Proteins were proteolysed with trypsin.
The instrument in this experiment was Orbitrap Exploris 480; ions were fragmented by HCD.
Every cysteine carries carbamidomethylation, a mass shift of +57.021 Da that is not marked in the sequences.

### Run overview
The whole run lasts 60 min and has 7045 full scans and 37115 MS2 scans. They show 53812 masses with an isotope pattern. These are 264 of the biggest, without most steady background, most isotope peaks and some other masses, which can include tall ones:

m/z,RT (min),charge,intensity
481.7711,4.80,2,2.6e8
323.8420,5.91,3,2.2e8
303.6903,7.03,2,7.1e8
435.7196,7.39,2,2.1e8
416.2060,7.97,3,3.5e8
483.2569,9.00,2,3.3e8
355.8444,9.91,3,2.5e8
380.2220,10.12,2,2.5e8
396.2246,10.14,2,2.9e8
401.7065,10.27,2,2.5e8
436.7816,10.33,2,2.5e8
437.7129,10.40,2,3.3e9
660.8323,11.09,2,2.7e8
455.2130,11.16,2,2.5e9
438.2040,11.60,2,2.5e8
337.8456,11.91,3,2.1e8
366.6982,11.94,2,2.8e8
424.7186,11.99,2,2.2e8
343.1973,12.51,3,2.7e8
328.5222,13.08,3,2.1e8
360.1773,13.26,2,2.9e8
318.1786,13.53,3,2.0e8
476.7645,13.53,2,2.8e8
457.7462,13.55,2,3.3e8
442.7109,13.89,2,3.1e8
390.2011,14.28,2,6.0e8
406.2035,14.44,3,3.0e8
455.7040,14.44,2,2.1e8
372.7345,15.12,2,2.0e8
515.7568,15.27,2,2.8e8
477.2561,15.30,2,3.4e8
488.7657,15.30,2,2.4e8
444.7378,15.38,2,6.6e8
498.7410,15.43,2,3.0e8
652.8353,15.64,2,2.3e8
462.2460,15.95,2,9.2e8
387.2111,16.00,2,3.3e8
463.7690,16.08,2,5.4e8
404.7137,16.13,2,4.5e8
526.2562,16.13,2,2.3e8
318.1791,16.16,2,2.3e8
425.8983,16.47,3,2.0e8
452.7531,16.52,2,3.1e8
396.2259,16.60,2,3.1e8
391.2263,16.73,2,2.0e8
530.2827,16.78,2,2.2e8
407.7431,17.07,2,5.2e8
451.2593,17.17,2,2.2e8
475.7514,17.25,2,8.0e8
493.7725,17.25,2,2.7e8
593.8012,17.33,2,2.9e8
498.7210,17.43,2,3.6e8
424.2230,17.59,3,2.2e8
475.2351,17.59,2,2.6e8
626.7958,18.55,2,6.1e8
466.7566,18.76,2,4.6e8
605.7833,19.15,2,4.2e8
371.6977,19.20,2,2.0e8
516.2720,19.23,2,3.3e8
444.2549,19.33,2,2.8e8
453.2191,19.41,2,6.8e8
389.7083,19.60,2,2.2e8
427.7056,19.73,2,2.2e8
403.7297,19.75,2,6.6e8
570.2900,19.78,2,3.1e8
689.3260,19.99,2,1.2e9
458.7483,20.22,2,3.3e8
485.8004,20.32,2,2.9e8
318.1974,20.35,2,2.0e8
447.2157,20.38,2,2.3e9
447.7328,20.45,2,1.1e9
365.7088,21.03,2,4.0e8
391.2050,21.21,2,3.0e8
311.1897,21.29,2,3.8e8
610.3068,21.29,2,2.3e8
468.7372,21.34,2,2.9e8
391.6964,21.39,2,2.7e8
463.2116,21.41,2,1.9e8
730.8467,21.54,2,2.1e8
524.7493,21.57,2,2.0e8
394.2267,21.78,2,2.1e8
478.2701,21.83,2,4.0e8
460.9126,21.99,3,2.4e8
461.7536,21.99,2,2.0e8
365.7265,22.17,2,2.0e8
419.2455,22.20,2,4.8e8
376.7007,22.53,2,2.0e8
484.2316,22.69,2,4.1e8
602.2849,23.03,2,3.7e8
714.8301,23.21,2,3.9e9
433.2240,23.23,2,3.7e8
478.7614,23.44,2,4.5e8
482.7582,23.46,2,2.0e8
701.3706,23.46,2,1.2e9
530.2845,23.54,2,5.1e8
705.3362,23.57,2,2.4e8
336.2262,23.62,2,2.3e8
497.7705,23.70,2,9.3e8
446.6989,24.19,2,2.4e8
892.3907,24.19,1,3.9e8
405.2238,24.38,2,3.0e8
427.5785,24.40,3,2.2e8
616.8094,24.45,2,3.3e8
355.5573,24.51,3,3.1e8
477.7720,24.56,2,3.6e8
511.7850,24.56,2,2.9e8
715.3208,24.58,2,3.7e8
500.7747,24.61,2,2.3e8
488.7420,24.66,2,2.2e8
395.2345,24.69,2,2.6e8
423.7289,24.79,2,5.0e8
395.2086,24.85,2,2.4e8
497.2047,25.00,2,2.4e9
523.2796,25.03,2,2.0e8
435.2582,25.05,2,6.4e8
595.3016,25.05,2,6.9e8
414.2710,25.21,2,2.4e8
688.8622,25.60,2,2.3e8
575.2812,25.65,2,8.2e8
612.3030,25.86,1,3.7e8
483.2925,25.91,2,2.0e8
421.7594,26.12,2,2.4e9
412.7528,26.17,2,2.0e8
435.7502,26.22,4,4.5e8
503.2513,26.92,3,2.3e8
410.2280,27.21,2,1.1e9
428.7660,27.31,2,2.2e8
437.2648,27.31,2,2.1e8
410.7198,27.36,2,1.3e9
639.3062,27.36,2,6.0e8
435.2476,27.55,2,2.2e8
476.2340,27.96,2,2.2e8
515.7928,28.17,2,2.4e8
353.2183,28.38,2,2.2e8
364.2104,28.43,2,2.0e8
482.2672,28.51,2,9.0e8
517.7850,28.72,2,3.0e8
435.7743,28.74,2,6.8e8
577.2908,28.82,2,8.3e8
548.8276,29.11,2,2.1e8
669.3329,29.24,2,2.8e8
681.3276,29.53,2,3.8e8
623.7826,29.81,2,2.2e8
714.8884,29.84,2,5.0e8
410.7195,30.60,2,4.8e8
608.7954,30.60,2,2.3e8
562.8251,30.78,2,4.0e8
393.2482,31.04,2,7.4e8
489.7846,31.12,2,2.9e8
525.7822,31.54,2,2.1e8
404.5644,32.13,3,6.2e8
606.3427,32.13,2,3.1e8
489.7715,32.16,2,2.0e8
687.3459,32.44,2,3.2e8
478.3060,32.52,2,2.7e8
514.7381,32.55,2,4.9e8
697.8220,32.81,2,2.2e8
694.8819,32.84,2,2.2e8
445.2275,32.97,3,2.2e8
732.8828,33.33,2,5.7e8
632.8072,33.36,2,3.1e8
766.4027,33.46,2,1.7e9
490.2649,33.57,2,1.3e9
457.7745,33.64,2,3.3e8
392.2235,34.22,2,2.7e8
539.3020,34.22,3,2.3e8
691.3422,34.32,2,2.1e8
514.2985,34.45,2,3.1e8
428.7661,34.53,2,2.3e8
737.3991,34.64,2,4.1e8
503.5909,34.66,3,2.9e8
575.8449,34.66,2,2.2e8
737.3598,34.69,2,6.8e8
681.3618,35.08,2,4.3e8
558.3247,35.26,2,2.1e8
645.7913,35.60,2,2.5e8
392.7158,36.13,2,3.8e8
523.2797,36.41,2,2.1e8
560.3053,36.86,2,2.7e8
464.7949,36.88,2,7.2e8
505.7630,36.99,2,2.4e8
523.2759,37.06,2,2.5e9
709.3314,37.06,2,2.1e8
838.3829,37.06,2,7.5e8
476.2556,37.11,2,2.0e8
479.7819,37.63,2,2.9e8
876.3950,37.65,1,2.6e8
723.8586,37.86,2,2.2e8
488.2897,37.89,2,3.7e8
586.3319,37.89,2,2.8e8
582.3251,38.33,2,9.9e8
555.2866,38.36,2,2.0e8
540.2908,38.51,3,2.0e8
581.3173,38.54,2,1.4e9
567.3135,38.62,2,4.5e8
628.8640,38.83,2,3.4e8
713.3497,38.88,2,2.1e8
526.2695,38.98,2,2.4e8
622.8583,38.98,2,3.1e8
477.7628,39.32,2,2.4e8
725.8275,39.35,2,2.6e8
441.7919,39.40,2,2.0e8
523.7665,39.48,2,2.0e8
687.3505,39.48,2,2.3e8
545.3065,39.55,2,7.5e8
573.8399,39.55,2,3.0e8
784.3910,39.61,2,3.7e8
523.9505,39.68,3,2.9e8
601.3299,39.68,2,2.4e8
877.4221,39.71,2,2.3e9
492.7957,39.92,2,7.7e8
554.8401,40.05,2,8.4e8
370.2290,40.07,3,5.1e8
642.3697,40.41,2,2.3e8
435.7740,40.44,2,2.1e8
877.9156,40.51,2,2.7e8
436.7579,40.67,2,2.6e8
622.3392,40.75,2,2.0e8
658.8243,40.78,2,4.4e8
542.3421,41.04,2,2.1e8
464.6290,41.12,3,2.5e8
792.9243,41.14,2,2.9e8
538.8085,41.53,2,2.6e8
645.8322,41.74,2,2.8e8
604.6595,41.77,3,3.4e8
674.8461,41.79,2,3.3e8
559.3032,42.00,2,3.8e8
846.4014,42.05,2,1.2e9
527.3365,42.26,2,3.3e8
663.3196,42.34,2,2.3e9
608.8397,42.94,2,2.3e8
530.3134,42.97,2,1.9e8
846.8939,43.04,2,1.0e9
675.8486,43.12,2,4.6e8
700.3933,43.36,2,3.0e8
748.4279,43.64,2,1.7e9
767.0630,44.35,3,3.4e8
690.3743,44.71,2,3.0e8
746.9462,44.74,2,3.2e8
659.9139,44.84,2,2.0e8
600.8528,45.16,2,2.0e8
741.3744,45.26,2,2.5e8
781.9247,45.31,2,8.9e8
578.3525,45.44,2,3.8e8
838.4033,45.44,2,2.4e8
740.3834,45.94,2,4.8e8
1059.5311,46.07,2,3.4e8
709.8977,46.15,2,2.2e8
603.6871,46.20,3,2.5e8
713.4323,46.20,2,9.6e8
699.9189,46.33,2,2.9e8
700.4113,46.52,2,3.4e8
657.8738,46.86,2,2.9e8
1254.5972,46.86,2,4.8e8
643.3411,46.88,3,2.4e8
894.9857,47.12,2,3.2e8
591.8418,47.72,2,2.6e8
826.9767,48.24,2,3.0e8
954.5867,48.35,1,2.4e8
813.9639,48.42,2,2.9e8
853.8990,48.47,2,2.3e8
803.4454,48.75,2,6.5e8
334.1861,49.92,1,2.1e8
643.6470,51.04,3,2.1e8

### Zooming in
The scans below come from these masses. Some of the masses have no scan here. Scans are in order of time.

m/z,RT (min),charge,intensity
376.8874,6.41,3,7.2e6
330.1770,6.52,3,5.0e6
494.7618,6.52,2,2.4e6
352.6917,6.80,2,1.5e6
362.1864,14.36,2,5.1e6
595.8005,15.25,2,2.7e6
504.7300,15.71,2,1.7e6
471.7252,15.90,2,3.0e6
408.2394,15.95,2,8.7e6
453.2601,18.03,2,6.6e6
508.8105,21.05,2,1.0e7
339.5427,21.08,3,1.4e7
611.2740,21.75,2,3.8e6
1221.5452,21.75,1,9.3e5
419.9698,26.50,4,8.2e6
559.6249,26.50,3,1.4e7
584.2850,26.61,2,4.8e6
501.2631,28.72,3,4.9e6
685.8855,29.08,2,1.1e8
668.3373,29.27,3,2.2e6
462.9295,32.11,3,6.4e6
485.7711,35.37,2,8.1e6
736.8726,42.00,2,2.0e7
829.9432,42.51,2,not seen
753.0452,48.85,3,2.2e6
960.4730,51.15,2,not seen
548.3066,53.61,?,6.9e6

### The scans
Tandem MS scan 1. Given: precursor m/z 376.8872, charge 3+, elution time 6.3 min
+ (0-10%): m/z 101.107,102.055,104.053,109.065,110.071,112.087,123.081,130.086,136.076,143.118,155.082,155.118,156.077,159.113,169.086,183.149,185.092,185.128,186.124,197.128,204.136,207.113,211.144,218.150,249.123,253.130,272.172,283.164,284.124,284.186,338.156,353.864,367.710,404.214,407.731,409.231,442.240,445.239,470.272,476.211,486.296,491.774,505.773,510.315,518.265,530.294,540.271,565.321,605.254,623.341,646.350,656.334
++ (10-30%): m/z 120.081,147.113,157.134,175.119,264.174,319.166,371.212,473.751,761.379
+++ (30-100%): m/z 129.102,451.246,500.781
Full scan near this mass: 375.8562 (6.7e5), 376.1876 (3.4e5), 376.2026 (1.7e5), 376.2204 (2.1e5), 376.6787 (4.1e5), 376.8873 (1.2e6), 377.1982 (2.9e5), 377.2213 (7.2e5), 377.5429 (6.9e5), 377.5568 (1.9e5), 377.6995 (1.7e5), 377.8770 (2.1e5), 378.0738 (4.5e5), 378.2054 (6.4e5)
Ion assignments: y1 +R 175.12 | y2 +P 272.17 | y4++ +VR 264.17 | y7++ +GTE 407.73 | y8++ +S 451.25 | y9++ +V 500.78 | y4-NH3 510.32 | y8-H2O++ 442.24 | y9-H2O++ 491.77 | b2-NH3 211.14 | a1 101.11 | precursor-NH3+++ 371.21 | E immonium 102.06 | R-NH3 immonium 112.09
Likeliest peptide: KVSGTEVRPR, probability 0.99

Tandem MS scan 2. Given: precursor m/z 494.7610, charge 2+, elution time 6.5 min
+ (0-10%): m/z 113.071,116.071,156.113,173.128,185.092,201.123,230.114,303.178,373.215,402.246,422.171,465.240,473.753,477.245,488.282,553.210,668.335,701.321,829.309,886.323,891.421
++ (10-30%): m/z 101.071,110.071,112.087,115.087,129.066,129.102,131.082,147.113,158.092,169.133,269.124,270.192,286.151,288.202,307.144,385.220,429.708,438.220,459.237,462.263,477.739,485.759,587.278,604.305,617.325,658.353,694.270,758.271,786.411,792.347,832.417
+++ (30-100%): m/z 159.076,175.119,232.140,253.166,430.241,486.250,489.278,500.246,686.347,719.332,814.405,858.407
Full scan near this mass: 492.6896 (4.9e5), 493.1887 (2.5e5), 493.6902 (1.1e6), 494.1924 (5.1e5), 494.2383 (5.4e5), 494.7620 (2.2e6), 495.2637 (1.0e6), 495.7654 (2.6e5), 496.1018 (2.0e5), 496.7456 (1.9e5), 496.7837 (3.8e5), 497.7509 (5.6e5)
Ion assignments: y1 +R 175.12 | y2 +Q 303.18 | y3 +V 402.25 | y4 +S 489.28 | y5 +D 604.31 | y6 +D 719.33 | y7++ +R 438.22 | b2 +IR 270.19 | b3 +D 385.22 | b4 +D 500.25 | b5 +S 587.28 | b6 +V 686.35 | b7 +Q 814.41 | y1-NH3 158.09 | y2-NH3 286.15 | y6-H2O 701.32 | y7-NH3 858.41 | y7-NH3++ 429.71 | b2-NH3 253.17 | b6-H2O 668.34 | a6 658.35 | a7 786.41 | precursor-H2O++ 485.76 | precursor-NH3++ 486.25 | Q immonium 101.07 | R-NH3 immonium 112.09
Likeliest peptide: IRDDSVQR, probability 0.99

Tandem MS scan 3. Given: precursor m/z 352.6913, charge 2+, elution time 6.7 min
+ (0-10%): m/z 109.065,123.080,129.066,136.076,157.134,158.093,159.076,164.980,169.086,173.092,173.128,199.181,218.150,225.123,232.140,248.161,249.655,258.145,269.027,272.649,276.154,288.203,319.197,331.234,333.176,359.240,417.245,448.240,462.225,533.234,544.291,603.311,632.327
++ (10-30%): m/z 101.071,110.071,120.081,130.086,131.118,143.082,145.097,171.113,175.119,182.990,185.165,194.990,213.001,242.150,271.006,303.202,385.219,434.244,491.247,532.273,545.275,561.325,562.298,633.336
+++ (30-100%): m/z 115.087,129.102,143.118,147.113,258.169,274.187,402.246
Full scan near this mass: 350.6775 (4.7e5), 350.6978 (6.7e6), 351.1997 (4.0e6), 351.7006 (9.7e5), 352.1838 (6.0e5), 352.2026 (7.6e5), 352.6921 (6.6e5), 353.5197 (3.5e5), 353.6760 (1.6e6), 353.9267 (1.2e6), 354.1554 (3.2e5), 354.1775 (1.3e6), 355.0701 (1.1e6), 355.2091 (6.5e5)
Ion assignments: y1 +K 147.11 | y3 +GV 303.20 | y4 +M 434.24 | y5 +Q 562.30 | y6 +A 633.34 | b2 +AA 143.08 | y1-H2O 129.10 | y1-NH3 130.09 | y5-NH3 545.28 | a2 115.09 | Q immonium 101.07
Likeliest peptide: AAQMGVK, probability 0.90

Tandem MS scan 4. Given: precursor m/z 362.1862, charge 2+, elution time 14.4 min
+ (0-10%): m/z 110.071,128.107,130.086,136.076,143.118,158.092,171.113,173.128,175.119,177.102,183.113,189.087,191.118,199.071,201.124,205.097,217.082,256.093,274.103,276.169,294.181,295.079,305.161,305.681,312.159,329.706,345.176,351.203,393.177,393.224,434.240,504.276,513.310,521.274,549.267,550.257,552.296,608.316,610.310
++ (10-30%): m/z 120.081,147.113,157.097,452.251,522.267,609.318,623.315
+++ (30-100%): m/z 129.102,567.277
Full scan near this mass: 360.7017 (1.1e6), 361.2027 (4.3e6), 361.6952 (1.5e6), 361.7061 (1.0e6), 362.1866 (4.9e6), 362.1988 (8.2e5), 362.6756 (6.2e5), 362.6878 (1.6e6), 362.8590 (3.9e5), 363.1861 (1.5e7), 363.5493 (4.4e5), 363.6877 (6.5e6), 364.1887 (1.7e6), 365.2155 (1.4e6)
Ion assignments: y1 +K 147.11 | y2 +F 294.18 | y3 +G 351.20 | y4 +T 452.25 | y5 +D 567.28 | b2 +GV 157.10 | y1-NH3 130.09 | y2-H2O 276.17 | y4-H2O 434.24 | y5-H2O 549.27 | a2 129.10 | internal GF-CO 177.10 | internal DT-CO 189.09 | internal DT-H2O 199.07 | internal GF 205.10 | internal DT 217.08 | internal DTG-H2O 256.09 | internal DTG 274.10 | F immonium 120.08
Likeliest peptide: GVDTGFK, probability 0.99

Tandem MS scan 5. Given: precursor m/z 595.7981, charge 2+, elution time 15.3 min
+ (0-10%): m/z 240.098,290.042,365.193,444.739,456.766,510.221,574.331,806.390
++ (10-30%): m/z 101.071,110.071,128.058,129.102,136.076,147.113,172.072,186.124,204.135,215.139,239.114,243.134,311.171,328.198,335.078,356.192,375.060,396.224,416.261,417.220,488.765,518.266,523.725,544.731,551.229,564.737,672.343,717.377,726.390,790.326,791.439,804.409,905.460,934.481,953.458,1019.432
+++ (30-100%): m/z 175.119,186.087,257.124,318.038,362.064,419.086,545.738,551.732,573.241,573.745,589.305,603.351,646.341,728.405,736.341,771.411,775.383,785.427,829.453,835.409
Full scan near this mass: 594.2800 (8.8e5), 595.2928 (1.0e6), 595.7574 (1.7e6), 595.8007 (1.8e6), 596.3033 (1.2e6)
Ion assignments: y1 +R 175.12 | y5 417.22 | y6 +T 518.27 | y7 +A 589.31 | y8 +M[Oxidation] 736.34 | y9 +V 835.41 | y10 +V 934.48 | b2 +AN 186.09 | b3 +A 257.12 | b4 +V 356.19 | y8-CH4SO 672.34 | y9-CH4SO 771.41 | b3-H2O 239.11 | b3-NH3 240.10 | a4 328.20
Likeliest peptide: ANAVVM[Oxidation]ATGGAGR, probability 0.99

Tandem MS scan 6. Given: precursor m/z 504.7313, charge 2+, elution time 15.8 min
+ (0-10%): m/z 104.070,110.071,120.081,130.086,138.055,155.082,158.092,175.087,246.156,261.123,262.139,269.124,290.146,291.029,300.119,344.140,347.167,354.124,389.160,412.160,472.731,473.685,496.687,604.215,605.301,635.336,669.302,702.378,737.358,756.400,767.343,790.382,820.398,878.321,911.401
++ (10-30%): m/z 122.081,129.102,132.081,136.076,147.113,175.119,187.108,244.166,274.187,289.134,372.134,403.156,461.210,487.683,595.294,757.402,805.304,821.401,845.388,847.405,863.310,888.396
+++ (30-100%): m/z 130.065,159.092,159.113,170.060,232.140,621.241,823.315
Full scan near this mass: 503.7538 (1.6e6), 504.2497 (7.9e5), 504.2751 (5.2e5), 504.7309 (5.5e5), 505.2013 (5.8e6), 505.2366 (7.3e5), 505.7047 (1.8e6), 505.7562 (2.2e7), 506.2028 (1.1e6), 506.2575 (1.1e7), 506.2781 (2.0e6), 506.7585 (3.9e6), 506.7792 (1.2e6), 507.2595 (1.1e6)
Ion assignments: y1 +R 175.12 | y5 669.30 | y8 +GNA 911.40 | b2 +PG 155.08 | b3 +N 269.12 | y1-NH3 158.09 | y5-CH4SO 605.30 | y7-CH4SO 790.38 | y8-CH4SO 847.41 | precursor-CH4SO++ 472.73 | F immonium 120.08
Likeliest peptide: PGNAFEAM[Oxidation]R, probability 0.70; alternatively another sequence or form, probability 0.30

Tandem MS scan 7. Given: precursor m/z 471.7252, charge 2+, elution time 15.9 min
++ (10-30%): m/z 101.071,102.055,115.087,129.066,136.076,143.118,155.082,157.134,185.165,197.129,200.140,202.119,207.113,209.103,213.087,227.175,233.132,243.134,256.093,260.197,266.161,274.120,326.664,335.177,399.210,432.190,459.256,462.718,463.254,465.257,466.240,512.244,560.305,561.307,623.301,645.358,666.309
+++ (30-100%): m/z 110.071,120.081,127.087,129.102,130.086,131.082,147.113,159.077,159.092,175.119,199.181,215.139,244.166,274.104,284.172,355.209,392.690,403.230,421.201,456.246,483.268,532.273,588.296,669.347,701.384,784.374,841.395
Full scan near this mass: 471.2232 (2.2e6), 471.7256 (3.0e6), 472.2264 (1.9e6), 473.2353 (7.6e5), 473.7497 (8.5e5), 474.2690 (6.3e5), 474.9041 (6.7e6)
Ion assignments: y1 +K 147.11 | y2 +H 284.17 | y3 +A 355.21 | y4 +Q 483.27 | y5 +W 669.35 | y5++ 335.18 | y6 +D 784.37 | y6++ 392.69 | y7 +G 841.40 | y7++ 421.20 | b2 +TG 159.08 | b3 +D 274.10 | y1-H2O 129.10 | y1-NH3 130.09 | y2-H2O 266.16 | y4-H2O 465.26 | y4-NH3 466.24 | y5-NH3++ 326.66 | b3-H2O 256.09 | a2 131.08 | precursor-H2O++ 462.72 | internal AH 209.10 | Q immonium 101.07 | H immonium 110.07 | W immonium 159.09
Likeliest peptide: TGDWQAHK, probability 0.99

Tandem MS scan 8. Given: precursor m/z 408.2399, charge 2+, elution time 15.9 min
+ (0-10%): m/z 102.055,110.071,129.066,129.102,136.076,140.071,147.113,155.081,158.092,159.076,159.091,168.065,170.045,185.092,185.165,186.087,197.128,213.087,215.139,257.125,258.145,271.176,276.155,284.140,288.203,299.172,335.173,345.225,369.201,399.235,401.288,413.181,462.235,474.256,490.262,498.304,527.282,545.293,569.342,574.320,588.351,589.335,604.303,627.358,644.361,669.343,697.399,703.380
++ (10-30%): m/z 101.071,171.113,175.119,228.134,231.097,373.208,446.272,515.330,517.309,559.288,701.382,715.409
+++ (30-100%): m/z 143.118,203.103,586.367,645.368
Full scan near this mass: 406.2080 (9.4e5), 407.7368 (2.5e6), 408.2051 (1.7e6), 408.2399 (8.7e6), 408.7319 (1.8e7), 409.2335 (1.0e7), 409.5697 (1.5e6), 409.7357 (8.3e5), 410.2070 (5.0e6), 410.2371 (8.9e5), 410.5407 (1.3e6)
Ion assignments: y1 +R 175.12 | y3 +AV 345.23 | y4 +T 446.27 | y5 +A 517.31 | y6 +A 588.35 | y7 +G 645.37 | b2 +GI 171.11 | b3 +G 228.13 | b4 +A 299.17 | y1-NH3 158.09 | y7-H2O 627.36 | a2 143.12 | a4 271.18 | precursor-H2O++ 399.24
Likeliest peptide: GIGAATAVR, probability 0.85; alternatively GLGAATAVR, probability 0.10
Mass alone cannot separate the I and L versions.

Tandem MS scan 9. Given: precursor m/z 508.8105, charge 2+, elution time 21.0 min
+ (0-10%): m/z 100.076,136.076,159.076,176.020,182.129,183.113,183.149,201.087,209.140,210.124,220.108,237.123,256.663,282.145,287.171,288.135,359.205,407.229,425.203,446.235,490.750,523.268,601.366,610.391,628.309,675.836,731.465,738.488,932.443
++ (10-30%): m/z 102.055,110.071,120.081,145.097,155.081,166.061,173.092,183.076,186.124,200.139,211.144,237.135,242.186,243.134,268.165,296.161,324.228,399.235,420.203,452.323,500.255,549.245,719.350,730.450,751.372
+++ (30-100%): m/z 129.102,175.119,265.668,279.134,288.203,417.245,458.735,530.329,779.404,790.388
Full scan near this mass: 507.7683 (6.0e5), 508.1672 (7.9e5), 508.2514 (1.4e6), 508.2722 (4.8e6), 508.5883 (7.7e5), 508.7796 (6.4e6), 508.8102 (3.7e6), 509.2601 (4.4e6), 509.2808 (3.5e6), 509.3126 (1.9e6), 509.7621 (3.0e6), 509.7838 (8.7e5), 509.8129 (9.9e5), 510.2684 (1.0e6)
Ion assignments: y2 +PY 279.13 | y3 +K 407.23 | y6 +PIL 730.45 | b2 +TG 159.08 | b3 +K 287.17 | b6 +PIL 610.39 | b7 +K 738.49 | Y immonium 136.08
Likeliest peptide: TGKPILKPY, probability 0.30; alternatively another sequence or form, probability 0.70

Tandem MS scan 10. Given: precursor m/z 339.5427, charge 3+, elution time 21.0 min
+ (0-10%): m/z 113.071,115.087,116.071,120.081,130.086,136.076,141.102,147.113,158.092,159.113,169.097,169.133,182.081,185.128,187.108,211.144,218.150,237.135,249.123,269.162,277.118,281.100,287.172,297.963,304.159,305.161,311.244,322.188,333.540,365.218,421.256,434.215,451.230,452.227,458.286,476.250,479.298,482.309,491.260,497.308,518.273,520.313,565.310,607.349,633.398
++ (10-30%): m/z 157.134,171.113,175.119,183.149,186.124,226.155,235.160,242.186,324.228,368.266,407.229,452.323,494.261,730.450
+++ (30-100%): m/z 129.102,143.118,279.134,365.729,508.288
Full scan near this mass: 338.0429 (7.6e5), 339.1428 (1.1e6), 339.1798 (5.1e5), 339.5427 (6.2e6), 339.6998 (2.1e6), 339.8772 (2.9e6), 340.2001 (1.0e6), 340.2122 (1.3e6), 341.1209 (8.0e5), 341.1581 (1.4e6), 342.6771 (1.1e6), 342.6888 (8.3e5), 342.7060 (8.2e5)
Ion assignments: y1 +Y 182.08 | y2 +P 279.13 | y3 +K 407.23 | y4 +L 520.31 | y5 +I 633.40 | y6 +P 730.45 | y6++ 365.73 | y8++ +GK 458.29 | b3 +TGK 287.17 | b5 +PI 497.31 | b3-H2O 269.16 | b5-H2O 479.30 | precursor-H2O+++ 333.54 | internal PIL 324.23 | internal KPIL 452.32 | Y immonium 136.08
Likeliest peptide: TGKPILKPY, probability 0.99

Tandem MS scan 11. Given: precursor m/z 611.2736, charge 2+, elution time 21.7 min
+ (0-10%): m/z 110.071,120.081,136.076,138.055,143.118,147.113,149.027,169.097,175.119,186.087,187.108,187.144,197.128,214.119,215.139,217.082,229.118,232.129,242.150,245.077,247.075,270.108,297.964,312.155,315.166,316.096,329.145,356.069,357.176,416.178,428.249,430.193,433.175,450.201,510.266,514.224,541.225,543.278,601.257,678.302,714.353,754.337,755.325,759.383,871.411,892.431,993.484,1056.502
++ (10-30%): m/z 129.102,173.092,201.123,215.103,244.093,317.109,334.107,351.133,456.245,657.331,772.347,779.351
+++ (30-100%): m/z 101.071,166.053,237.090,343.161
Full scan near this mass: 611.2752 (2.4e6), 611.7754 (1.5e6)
Ion assignments: y1 +M[Oxidation] 166.05 | y2 +A 237.09 | y3 +N 351.13 | y4 +V 450.20 | b2 +VD 215.10 | b3 +Q 343.16 | b4 +L 456.25 | b5 +S 543.28 | b7 +ND 772.35 | b8 +V 871.41 | b10 +NA 1056.50 | y2-CH4SO 173.09 | y3-NH3 334.11 | y4-NH3 433.18 | b7-H2O 754.34 | b7-NH3 755.33 | a2 187.11 | a3 315.17 | a4 428.25 | internal NA 186.09 | internal LS 201.12 | internal VN 214.12 | internal QL 242.15 | internal DQ 244.09 | internal SND 317.11 | internal NDV 329.15 | internal DQL 357.18 | internal SNDV 416.18 | internal LSND 430.19 | Q immonium 101.07
Likeliest peptide: VDQLSNDVNAM[Oxidation], probability 0.99

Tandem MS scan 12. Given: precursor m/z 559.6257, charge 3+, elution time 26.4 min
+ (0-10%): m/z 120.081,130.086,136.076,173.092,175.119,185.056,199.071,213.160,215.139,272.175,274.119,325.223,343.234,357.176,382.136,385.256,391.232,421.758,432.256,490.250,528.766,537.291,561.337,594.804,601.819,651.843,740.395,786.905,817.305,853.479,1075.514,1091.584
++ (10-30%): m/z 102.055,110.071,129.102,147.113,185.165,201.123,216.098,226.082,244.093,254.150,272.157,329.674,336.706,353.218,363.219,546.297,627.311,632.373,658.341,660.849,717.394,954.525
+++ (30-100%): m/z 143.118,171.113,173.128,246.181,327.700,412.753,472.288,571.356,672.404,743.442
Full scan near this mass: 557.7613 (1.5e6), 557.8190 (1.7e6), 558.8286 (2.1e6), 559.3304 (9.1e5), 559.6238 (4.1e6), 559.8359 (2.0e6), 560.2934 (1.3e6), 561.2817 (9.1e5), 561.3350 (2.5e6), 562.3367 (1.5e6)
Ion assignments: y1 +K 147.11 | y2 +V 246.18 | y4 +ED 490.25 | y5 +H 627.31 | y6 +L 740.40 | y7 +L 853.48 | y8 +T 954.53 | y9 +H 1091.58 | y9++ 546.30 | y11++ +TQ 660.85 | y12++ +I 717.39 | b2 +NE 244.09 | b3 +I 357.18 | y1-H2O 129.10 | y1-NH3 130.09 | y9-H2O++ 537.29 | y11-H2O++ 651.84 | b2-H2O 226.08 | a2 216.10 | internal HED 382.14 | E immonium 102.06 | H immonium 110.07
Likeliest peptide: NEITQHTLLHEDVK, probability 0.99

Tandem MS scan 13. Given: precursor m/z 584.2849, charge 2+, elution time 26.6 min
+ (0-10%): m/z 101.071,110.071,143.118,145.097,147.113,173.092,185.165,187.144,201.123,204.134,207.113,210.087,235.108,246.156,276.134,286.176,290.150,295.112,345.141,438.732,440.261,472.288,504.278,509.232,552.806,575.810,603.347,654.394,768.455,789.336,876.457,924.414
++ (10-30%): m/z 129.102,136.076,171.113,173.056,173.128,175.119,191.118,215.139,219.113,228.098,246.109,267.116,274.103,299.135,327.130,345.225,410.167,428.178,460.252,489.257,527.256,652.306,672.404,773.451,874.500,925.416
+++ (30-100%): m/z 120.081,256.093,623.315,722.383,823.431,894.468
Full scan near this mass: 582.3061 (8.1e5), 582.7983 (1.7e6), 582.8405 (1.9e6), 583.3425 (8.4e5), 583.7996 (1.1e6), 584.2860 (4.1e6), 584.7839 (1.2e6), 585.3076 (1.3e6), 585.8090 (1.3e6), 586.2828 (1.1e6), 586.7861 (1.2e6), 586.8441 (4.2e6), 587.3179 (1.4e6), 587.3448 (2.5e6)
Ion assignments: y1 +R 175.12 | y2 +A 246.16 | y3 +V 345.23 | y4 +D 460.25 | y5 +Y 623.32 | y6 +V 722.38 | y7 +T 823.43 | y8 +A 894.47 | b2 +DG 173.06 | b3 +T 274.10 | b4 +A 345.14 | y8-H2O 876.46 | y8-H2O++ 438.73 | y9-H2O++ 489.26 | b3-H2O 256.09 | b4-H2O 327.13 | b5-H2O 428.18 | a3 246.11 | internal VA-CO 143.12 | internal TA-CO 145.10 | internal VA 171.11 | internal TA 173.09 | internal TV-CO 173.13 | internal TV 201.12 | Y immonium 136.08
Likeliest peptide: DGTATVYDVAR, probability 0.99

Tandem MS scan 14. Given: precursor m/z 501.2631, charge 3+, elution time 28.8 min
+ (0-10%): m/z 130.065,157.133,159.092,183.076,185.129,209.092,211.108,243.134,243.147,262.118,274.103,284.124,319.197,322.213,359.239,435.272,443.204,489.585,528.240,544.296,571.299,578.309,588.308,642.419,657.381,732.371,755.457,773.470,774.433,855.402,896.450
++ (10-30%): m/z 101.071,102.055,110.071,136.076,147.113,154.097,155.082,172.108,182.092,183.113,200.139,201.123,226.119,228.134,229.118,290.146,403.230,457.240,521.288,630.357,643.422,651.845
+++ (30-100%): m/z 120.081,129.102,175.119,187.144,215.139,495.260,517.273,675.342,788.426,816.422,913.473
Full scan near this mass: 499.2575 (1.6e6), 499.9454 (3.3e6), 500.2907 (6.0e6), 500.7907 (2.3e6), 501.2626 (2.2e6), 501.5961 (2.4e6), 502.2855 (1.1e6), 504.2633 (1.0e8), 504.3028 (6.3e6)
Ion assignments: y1 +R 175.12 | y2 +D 290.15 | y3 +I 403.23 | y4 +N 517.27 | y5 +L 630.36 | y7 +GE 816.42 | y8 +P 913.47 | y8++ 457.24 | y9++ +K 521.29 | y10++ +N 578.31 | y11++ +F 651.85 | y8-NH3 896.45 | b2-H2O 182.09 | b2-NH3 183.08 | b4-H2O 443.20 | b5-H2O 571.30 | b8-NH3 855.40 | a1 101.07 | a2 172.11 | precursor-H2O+++ 495.26 | internal PG 155.08 | internal LN-CO 200.14 | internal ID-CO 201.12 | internal EL-CO 215.14 | internal LN 228.13 | internal ID 229.12 | internal EL 243.13 | internal NK 243.15 | internal FN 262.12 | internal PGE 284.12 | E immonium 102.06 | F immonium 120.08
Likeliest peptide: QAFNKPGELNIDR, probability 0.99

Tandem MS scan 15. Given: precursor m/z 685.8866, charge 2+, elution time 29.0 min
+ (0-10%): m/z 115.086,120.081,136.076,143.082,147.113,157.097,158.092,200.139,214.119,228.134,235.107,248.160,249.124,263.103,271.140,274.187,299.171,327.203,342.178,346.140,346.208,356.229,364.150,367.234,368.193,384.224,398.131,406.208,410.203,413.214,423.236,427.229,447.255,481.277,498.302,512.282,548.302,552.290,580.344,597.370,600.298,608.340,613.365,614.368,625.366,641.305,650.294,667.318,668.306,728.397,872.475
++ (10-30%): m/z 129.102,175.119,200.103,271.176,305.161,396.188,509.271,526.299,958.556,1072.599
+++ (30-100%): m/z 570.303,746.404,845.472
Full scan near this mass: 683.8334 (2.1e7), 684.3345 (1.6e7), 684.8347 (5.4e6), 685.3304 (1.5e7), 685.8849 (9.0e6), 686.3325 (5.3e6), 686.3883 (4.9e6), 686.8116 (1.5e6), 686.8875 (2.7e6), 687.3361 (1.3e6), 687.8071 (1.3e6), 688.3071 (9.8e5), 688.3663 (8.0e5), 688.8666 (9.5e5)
Ion assignments: y1 +K 147.11 | y4 +GAA 346.21 | y5 +T 447.26 | y6 +T 548.30 | y8 +PT 746.40 | y9 +V 845.47 | y9++ 423.24 | y10 +I 958.56 | y11 +N 1072.60 | b2 +AA 143.08 | b3 +G 200.10 | b4 +V 299.17 | b5 +N 413.21 | b6 +I 526.30 | b7 +V 625.37 | y1-H2O 129.10 | y2-H2O 200.14 | y3-H2O 271.18 | y8-H2O 728.40 | b5-NH3 396.19 | b6-NH3 509.27 | b7-NH3 608.34 | a2 115.09 | a6 498.30 | a7 597.37 | internal GV 157.10 | internal VN 214.12 | internal NI 228.13 | internal GVN 271.14 | internal VNI 327.20 | internal AGVN 342.18 | internal GVNI 384.22
Likeliest peptide: AAGVNIVPTTTGAAK, probability 0.99

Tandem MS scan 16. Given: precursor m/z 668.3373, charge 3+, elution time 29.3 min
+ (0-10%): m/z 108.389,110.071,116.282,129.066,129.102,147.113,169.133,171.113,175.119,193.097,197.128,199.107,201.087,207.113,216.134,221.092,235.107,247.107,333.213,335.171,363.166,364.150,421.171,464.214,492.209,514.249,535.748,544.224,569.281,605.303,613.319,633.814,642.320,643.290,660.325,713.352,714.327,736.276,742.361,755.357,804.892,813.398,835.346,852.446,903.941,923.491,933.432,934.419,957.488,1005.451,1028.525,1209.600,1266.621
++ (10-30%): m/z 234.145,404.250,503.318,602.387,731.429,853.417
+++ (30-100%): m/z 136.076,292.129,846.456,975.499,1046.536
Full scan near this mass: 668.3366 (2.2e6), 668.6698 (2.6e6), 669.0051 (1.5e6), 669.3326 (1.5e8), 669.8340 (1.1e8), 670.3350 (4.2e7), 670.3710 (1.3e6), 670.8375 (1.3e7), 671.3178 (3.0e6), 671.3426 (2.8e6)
Ion assignments: y1 +R 175.12 | y6 642.32 | y7 +A 713.35 | y10++ +HGY 535.75 | y12 +PV 1266.62 | y12++ 633.81 | y14++ +NE 755.36 | y15++ +V 804.89 | y16++ +P 853.42 | y16+++ 569.28 | y17++ +T 903.94 | b2 +VP 197.13 | a2 169.13 | H immonium 110.07 | Y immonium 136.08
Likeliest peptide: VPTPVNEPVHGYAPGSPER, probability 0.99
Apparently also in the isolation window: AGYAEDEVVAVSK, charge 2, m/z 669.33; its peaks: b2 129.07 | y1 147.11 | y2 234.15 | b3 292.13 | y3 333.21 | b4 363.17 | y4 404.25 | b5 492.21 | y5 503.32 | y6 602.39 | y7 731.43 | b7 736.28 | b8 835.35 | y8 846.46 | b9 934.42 | y9 975.50 | b10 1005.45 | y10 1046.54 | y11 1209.60

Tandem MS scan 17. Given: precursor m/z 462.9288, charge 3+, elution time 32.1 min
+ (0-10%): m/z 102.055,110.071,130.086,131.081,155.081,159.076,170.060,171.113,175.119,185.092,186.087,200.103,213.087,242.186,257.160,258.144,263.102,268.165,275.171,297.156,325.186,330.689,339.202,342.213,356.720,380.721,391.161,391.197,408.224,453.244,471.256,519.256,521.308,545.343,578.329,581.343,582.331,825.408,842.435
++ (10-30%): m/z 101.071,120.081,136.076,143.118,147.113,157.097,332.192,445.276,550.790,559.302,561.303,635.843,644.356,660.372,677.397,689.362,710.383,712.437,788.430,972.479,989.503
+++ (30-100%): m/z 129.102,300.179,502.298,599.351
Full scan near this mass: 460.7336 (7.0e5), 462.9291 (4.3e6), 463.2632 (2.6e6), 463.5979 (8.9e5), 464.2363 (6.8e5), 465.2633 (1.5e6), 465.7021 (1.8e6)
Ion assignments: y1 +K 147.11 | y2 +Q 275.17 | y3 +G 332.19 | y4 +I 445.28 | y5 +G 502.30 | y6 +P 599.35 | y6++ 300.18 | y8 +DQ 842.44 | y9 +F 989.50 | y10++ +K 559.30 | y12++ +GI 644.36 | b2 +VG 157.10 | b5 +IKF 545.34 | b6 +D 660.37 | b6++ 330.69 | b7 +Q 788.43 | y1-NH3 130.09 | y2-H2O 257.16 | y2-NH3 258.14 | y7-NH3 710.38 | y8-NH3 825.41 | y9-NH3 972.48 | y10-NH3++ 550.79 | y12-NH3++ 635.84 | a2 129.10 | a3 242.19 | internal GI-CO 143.12 | internal PG 155.08 | internal GI 171.11 | internal GQ 186.09 | internal FD 263.10 | internal PGI 268.17 | internal PGIG 325.19 | internal FDQ 391.16 | internal KFD 391.20 | internal PGIGQ 453.24 | internal KFDQ 519.26 | Q immonium 101.07 | F immonium 120.08
Likeliest peptide: VGIKFDQPGIGQK, probability 0.99

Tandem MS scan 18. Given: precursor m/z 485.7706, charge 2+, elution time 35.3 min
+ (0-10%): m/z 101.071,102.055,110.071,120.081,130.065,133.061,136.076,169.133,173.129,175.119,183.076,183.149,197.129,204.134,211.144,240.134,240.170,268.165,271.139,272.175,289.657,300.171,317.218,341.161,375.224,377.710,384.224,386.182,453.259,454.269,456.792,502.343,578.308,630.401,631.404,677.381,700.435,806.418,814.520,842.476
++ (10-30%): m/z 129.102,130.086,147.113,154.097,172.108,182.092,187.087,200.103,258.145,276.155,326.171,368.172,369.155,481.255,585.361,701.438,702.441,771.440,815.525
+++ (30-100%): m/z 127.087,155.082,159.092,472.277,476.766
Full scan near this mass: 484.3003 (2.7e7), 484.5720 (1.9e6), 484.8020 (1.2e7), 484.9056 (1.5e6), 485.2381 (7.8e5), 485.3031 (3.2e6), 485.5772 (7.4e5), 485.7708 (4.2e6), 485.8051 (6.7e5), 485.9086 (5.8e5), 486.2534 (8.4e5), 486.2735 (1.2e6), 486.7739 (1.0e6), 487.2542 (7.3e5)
Ion assignments: y1 +K 147.11 | y2 +E 276.16 | y3 +V 375.22 | y4 +P 472.28 | y5 +L 585.36 | y6 +W 771.44 | y7 +A 842.48 | b2 +QA 200.10 | b3 +W 386.18 | y1-H2O 129.10 | y1-NH3 130.09 | y2-H2O 258.15 | y4-H2O 454.27 | y6-NH3++ 377.71 | b2-H2O 182.09 | b2-NH3 183.08 | b3-H2O 368.17 | b3-NH3 369.16 | b4-H2O 481.26 | b5-H2O 578.31 | b6-H2O 677.38 | b7-H2O 806.42 | a1 101.07 | a2 172.11 | precursor-H2O++ 476.77 | internal PV-CO 169.13 | internal LP-CO 183.15 | internal PV 197.13 | internal LP 211.14 | internal WL-CO 272.18 | internal WL 300.17 | internal PVE 326.17 | E immonium 102.06 | W immonium 159.09
Likeliest peptide: QAWLPVEK, probability 0.99

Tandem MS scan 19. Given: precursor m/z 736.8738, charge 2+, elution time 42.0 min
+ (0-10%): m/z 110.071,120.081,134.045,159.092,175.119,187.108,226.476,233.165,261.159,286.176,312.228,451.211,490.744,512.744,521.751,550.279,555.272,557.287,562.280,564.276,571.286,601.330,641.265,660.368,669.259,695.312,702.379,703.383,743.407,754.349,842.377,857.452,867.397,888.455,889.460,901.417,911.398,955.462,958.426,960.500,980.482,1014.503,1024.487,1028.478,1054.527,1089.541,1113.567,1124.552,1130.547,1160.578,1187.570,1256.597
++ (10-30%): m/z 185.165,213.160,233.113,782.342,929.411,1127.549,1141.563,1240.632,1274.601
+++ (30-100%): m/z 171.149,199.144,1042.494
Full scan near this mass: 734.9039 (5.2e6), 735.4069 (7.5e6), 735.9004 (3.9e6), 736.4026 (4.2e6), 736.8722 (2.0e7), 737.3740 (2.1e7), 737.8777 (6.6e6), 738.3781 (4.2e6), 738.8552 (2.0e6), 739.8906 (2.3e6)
Ion assignments: y1 +D 134.05 | y2 +V 233.11 | y6 743.41 | y7 +N 857.45 | y10 +GTD 1130.55 | y11 +G 1187.57 | y12 +S 1274.60 | b2 +VV 199.14 | b3 +S 286.18 | b9 867.40 | b10 +L 980.48 | b10++ 490.74 | b11 +F 1127.55 | b11++ 564.28 | b12 +L 1240.63 | y12-H2O 1256.60 | b11-H2O++ 555.27 | a2 171.15 | internal LV-CO 185.17 | internal VS 187.11 | internal LV 213.16 | internal LF-CO 233.17 | internal LF 261.16 | H immonium 110.07 | F immonium 120.08
Likeliest peptide: VVSGGTDNHLFLVD, probability 0.99

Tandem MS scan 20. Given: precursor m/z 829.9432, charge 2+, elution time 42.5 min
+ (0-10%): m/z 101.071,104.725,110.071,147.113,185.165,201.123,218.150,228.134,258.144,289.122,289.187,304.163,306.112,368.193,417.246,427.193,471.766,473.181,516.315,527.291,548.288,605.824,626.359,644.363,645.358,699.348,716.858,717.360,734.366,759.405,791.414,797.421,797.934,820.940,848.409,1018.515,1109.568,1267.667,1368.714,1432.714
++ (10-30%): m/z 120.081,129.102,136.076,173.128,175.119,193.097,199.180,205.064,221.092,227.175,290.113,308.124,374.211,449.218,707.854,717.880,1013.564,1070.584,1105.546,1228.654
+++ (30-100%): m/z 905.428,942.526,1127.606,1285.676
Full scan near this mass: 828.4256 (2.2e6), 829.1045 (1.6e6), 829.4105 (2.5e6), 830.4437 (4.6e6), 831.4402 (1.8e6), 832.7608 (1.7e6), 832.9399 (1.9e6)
Ion assignments: y1 +R 175.12 | y2 +E 304.16 | y3 +L 417.25 | y4 +V 516.32 | y5 +E 645.36 | y8 +PSL 942.53 | y8++ 471.77 | y9 +A 1013.56 | y10 +G 1070.58 | y11 +G 1127.61 | y12 +T 1228.65 | y13 +G 1285.68 | y14 +M[Oxidation] 1432.71 | y14++ 716.86 | b2 +LI 227.18 | b3 +M[Oxidation] 374.21 | b8 717.36 | y12-H2O++ 605.82 | y13-H2O 1267.67 | y14-CH4SO 1368.71 | y14-H2O++ 707.85 | b8-H2O 699.35 | a2 199.18 | precursor-H2O++ 820.94 | internal SL-CO 173.13 | internal SL 201.12 | internal M[Oxidation]G 205.06 | internal M[Oxidation]GT 306.11
Likeliest peptide: LIM[Oxidation]GTGGAPSLEVLER, probability 0.99

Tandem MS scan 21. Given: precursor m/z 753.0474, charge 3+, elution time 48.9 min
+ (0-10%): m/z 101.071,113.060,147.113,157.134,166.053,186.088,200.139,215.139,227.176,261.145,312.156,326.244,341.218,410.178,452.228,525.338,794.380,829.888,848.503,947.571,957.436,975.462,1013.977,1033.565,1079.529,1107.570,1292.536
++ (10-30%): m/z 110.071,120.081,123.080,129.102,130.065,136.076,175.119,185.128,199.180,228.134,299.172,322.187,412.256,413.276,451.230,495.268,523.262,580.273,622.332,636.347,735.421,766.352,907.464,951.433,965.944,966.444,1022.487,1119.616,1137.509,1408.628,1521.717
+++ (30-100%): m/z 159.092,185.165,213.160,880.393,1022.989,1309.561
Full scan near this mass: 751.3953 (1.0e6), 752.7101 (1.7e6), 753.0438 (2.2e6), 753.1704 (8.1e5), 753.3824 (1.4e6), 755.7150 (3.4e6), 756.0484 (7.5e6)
Ion assignments: y1 +R 175.12 | y2 +F 322.19 | y3 +E 451.23 | y4 +E 580.27 | y5 +W 766.35 | y6 +N 880.39 | y7 +A 951.43 | y8 +W 1137.51 | y10 +GD 1309.56 | y11 +V 1408.63 | y12 +L 1521.72 | y13++ +H 829.89 | y16++ +ANS 965.94 | y17++ +I 1022.49 | b2 +VL 213.16 | b3 +I 326.24 | b7 735.42 | b8 +L 848.50 | b9 +V 947.57 | b11 +GD 1119.62 | y10-NH3 1292.54 | y16-NH3++ 957.44 | y17-NH3++ 1013.98 | a2 185.17 | internal IA-CO 157.13 | internal IA 185.13 | internal AN 186.09 | internal LI-CO 199.18 | internal LI 227.18 | internal IAN 299.17 | internal ANSH 410.18 | internal LIAN 412.26 | internal NSHL 452.23 | H immonium 110.07 | F immonium 120.08 | W immonium 159.09 | y16++ 13C 966.44 | y17++ 13C 1022.99
Likeliest peptide: VLIANSHLVGDWANWEEFR as its M+1 isotope, probability 0.99

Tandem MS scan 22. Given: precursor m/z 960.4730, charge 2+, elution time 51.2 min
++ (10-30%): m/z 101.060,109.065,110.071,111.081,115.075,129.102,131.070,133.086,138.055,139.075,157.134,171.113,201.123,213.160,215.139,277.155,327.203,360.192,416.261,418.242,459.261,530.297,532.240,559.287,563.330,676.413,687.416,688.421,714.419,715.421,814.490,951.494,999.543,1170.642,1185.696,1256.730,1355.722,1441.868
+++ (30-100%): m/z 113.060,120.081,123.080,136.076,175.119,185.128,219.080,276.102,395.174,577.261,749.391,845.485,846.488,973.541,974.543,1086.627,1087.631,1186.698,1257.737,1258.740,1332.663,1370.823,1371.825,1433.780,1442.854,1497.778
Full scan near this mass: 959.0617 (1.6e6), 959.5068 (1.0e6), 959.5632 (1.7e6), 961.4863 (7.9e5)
Ion assignments: y1 +R 175.12 | y4 +ALG 416.26 | y5 +F 563.33 | y6 +L 676.41 | y10 1170.64 | y13 +PTE 1497.78 | y13++ 749.39 | b2 +AM[Oxidation] 219.08 | b3 +G 276.10 | y13-CH4SO 1433.78 | F immonium 120.08
Likeliest peptide: AM[Oxidation]GFPTEM[Oxidation]FTVLFALGR, probability 0.99

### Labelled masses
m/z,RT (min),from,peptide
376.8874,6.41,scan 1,KVSGTEVRPR
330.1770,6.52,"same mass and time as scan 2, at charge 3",IRDDSVQR
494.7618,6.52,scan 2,IRDDSVQR
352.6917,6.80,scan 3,AAQMGVK
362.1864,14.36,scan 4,GVDTGFK
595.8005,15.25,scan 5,ANAVVM[Oxidation]ATGGAGR
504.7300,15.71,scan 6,PGNAFEAM[Oxidation]R (uncertain)
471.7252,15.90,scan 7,TGDWQAHK
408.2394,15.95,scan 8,GIGAATAVR
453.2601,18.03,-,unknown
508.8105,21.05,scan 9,TGKPILKPY (only a guess)
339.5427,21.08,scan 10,TGKPILKPY
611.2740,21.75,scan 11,VDQLSNDVNAM[Oxidation]
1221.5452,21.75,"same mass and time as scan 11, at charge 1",VDQLSNDVNAM[Oxidation]
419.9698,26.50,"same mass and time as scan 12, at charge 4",NEITQHTLLHEDVK
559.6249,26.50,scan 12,NEITQHTLLHEDVK
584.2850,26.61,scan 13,DGTATVYDVAR
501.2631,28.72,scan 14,QAFNKPGELNIDR
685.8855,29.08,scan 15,AAGVNIVPTTTGAAK
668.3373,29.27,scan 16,VPTPVNEPVHGYAPGSPER
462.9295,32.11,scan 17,VGIKFDQPGIGQK
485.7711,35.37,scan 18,QAWLPVEK
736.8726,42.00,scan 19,VVSGGTDNHLFLVD
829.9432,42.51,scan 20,LIM[Oxidation]GTGGAPSLEVLER
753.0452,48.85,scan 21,VLIANSHLVGDWANWEEFR as its M+1 isotope
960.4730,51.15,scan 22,AM[Oxidation]GFPTEM[Oxidation]FTVLFALGR
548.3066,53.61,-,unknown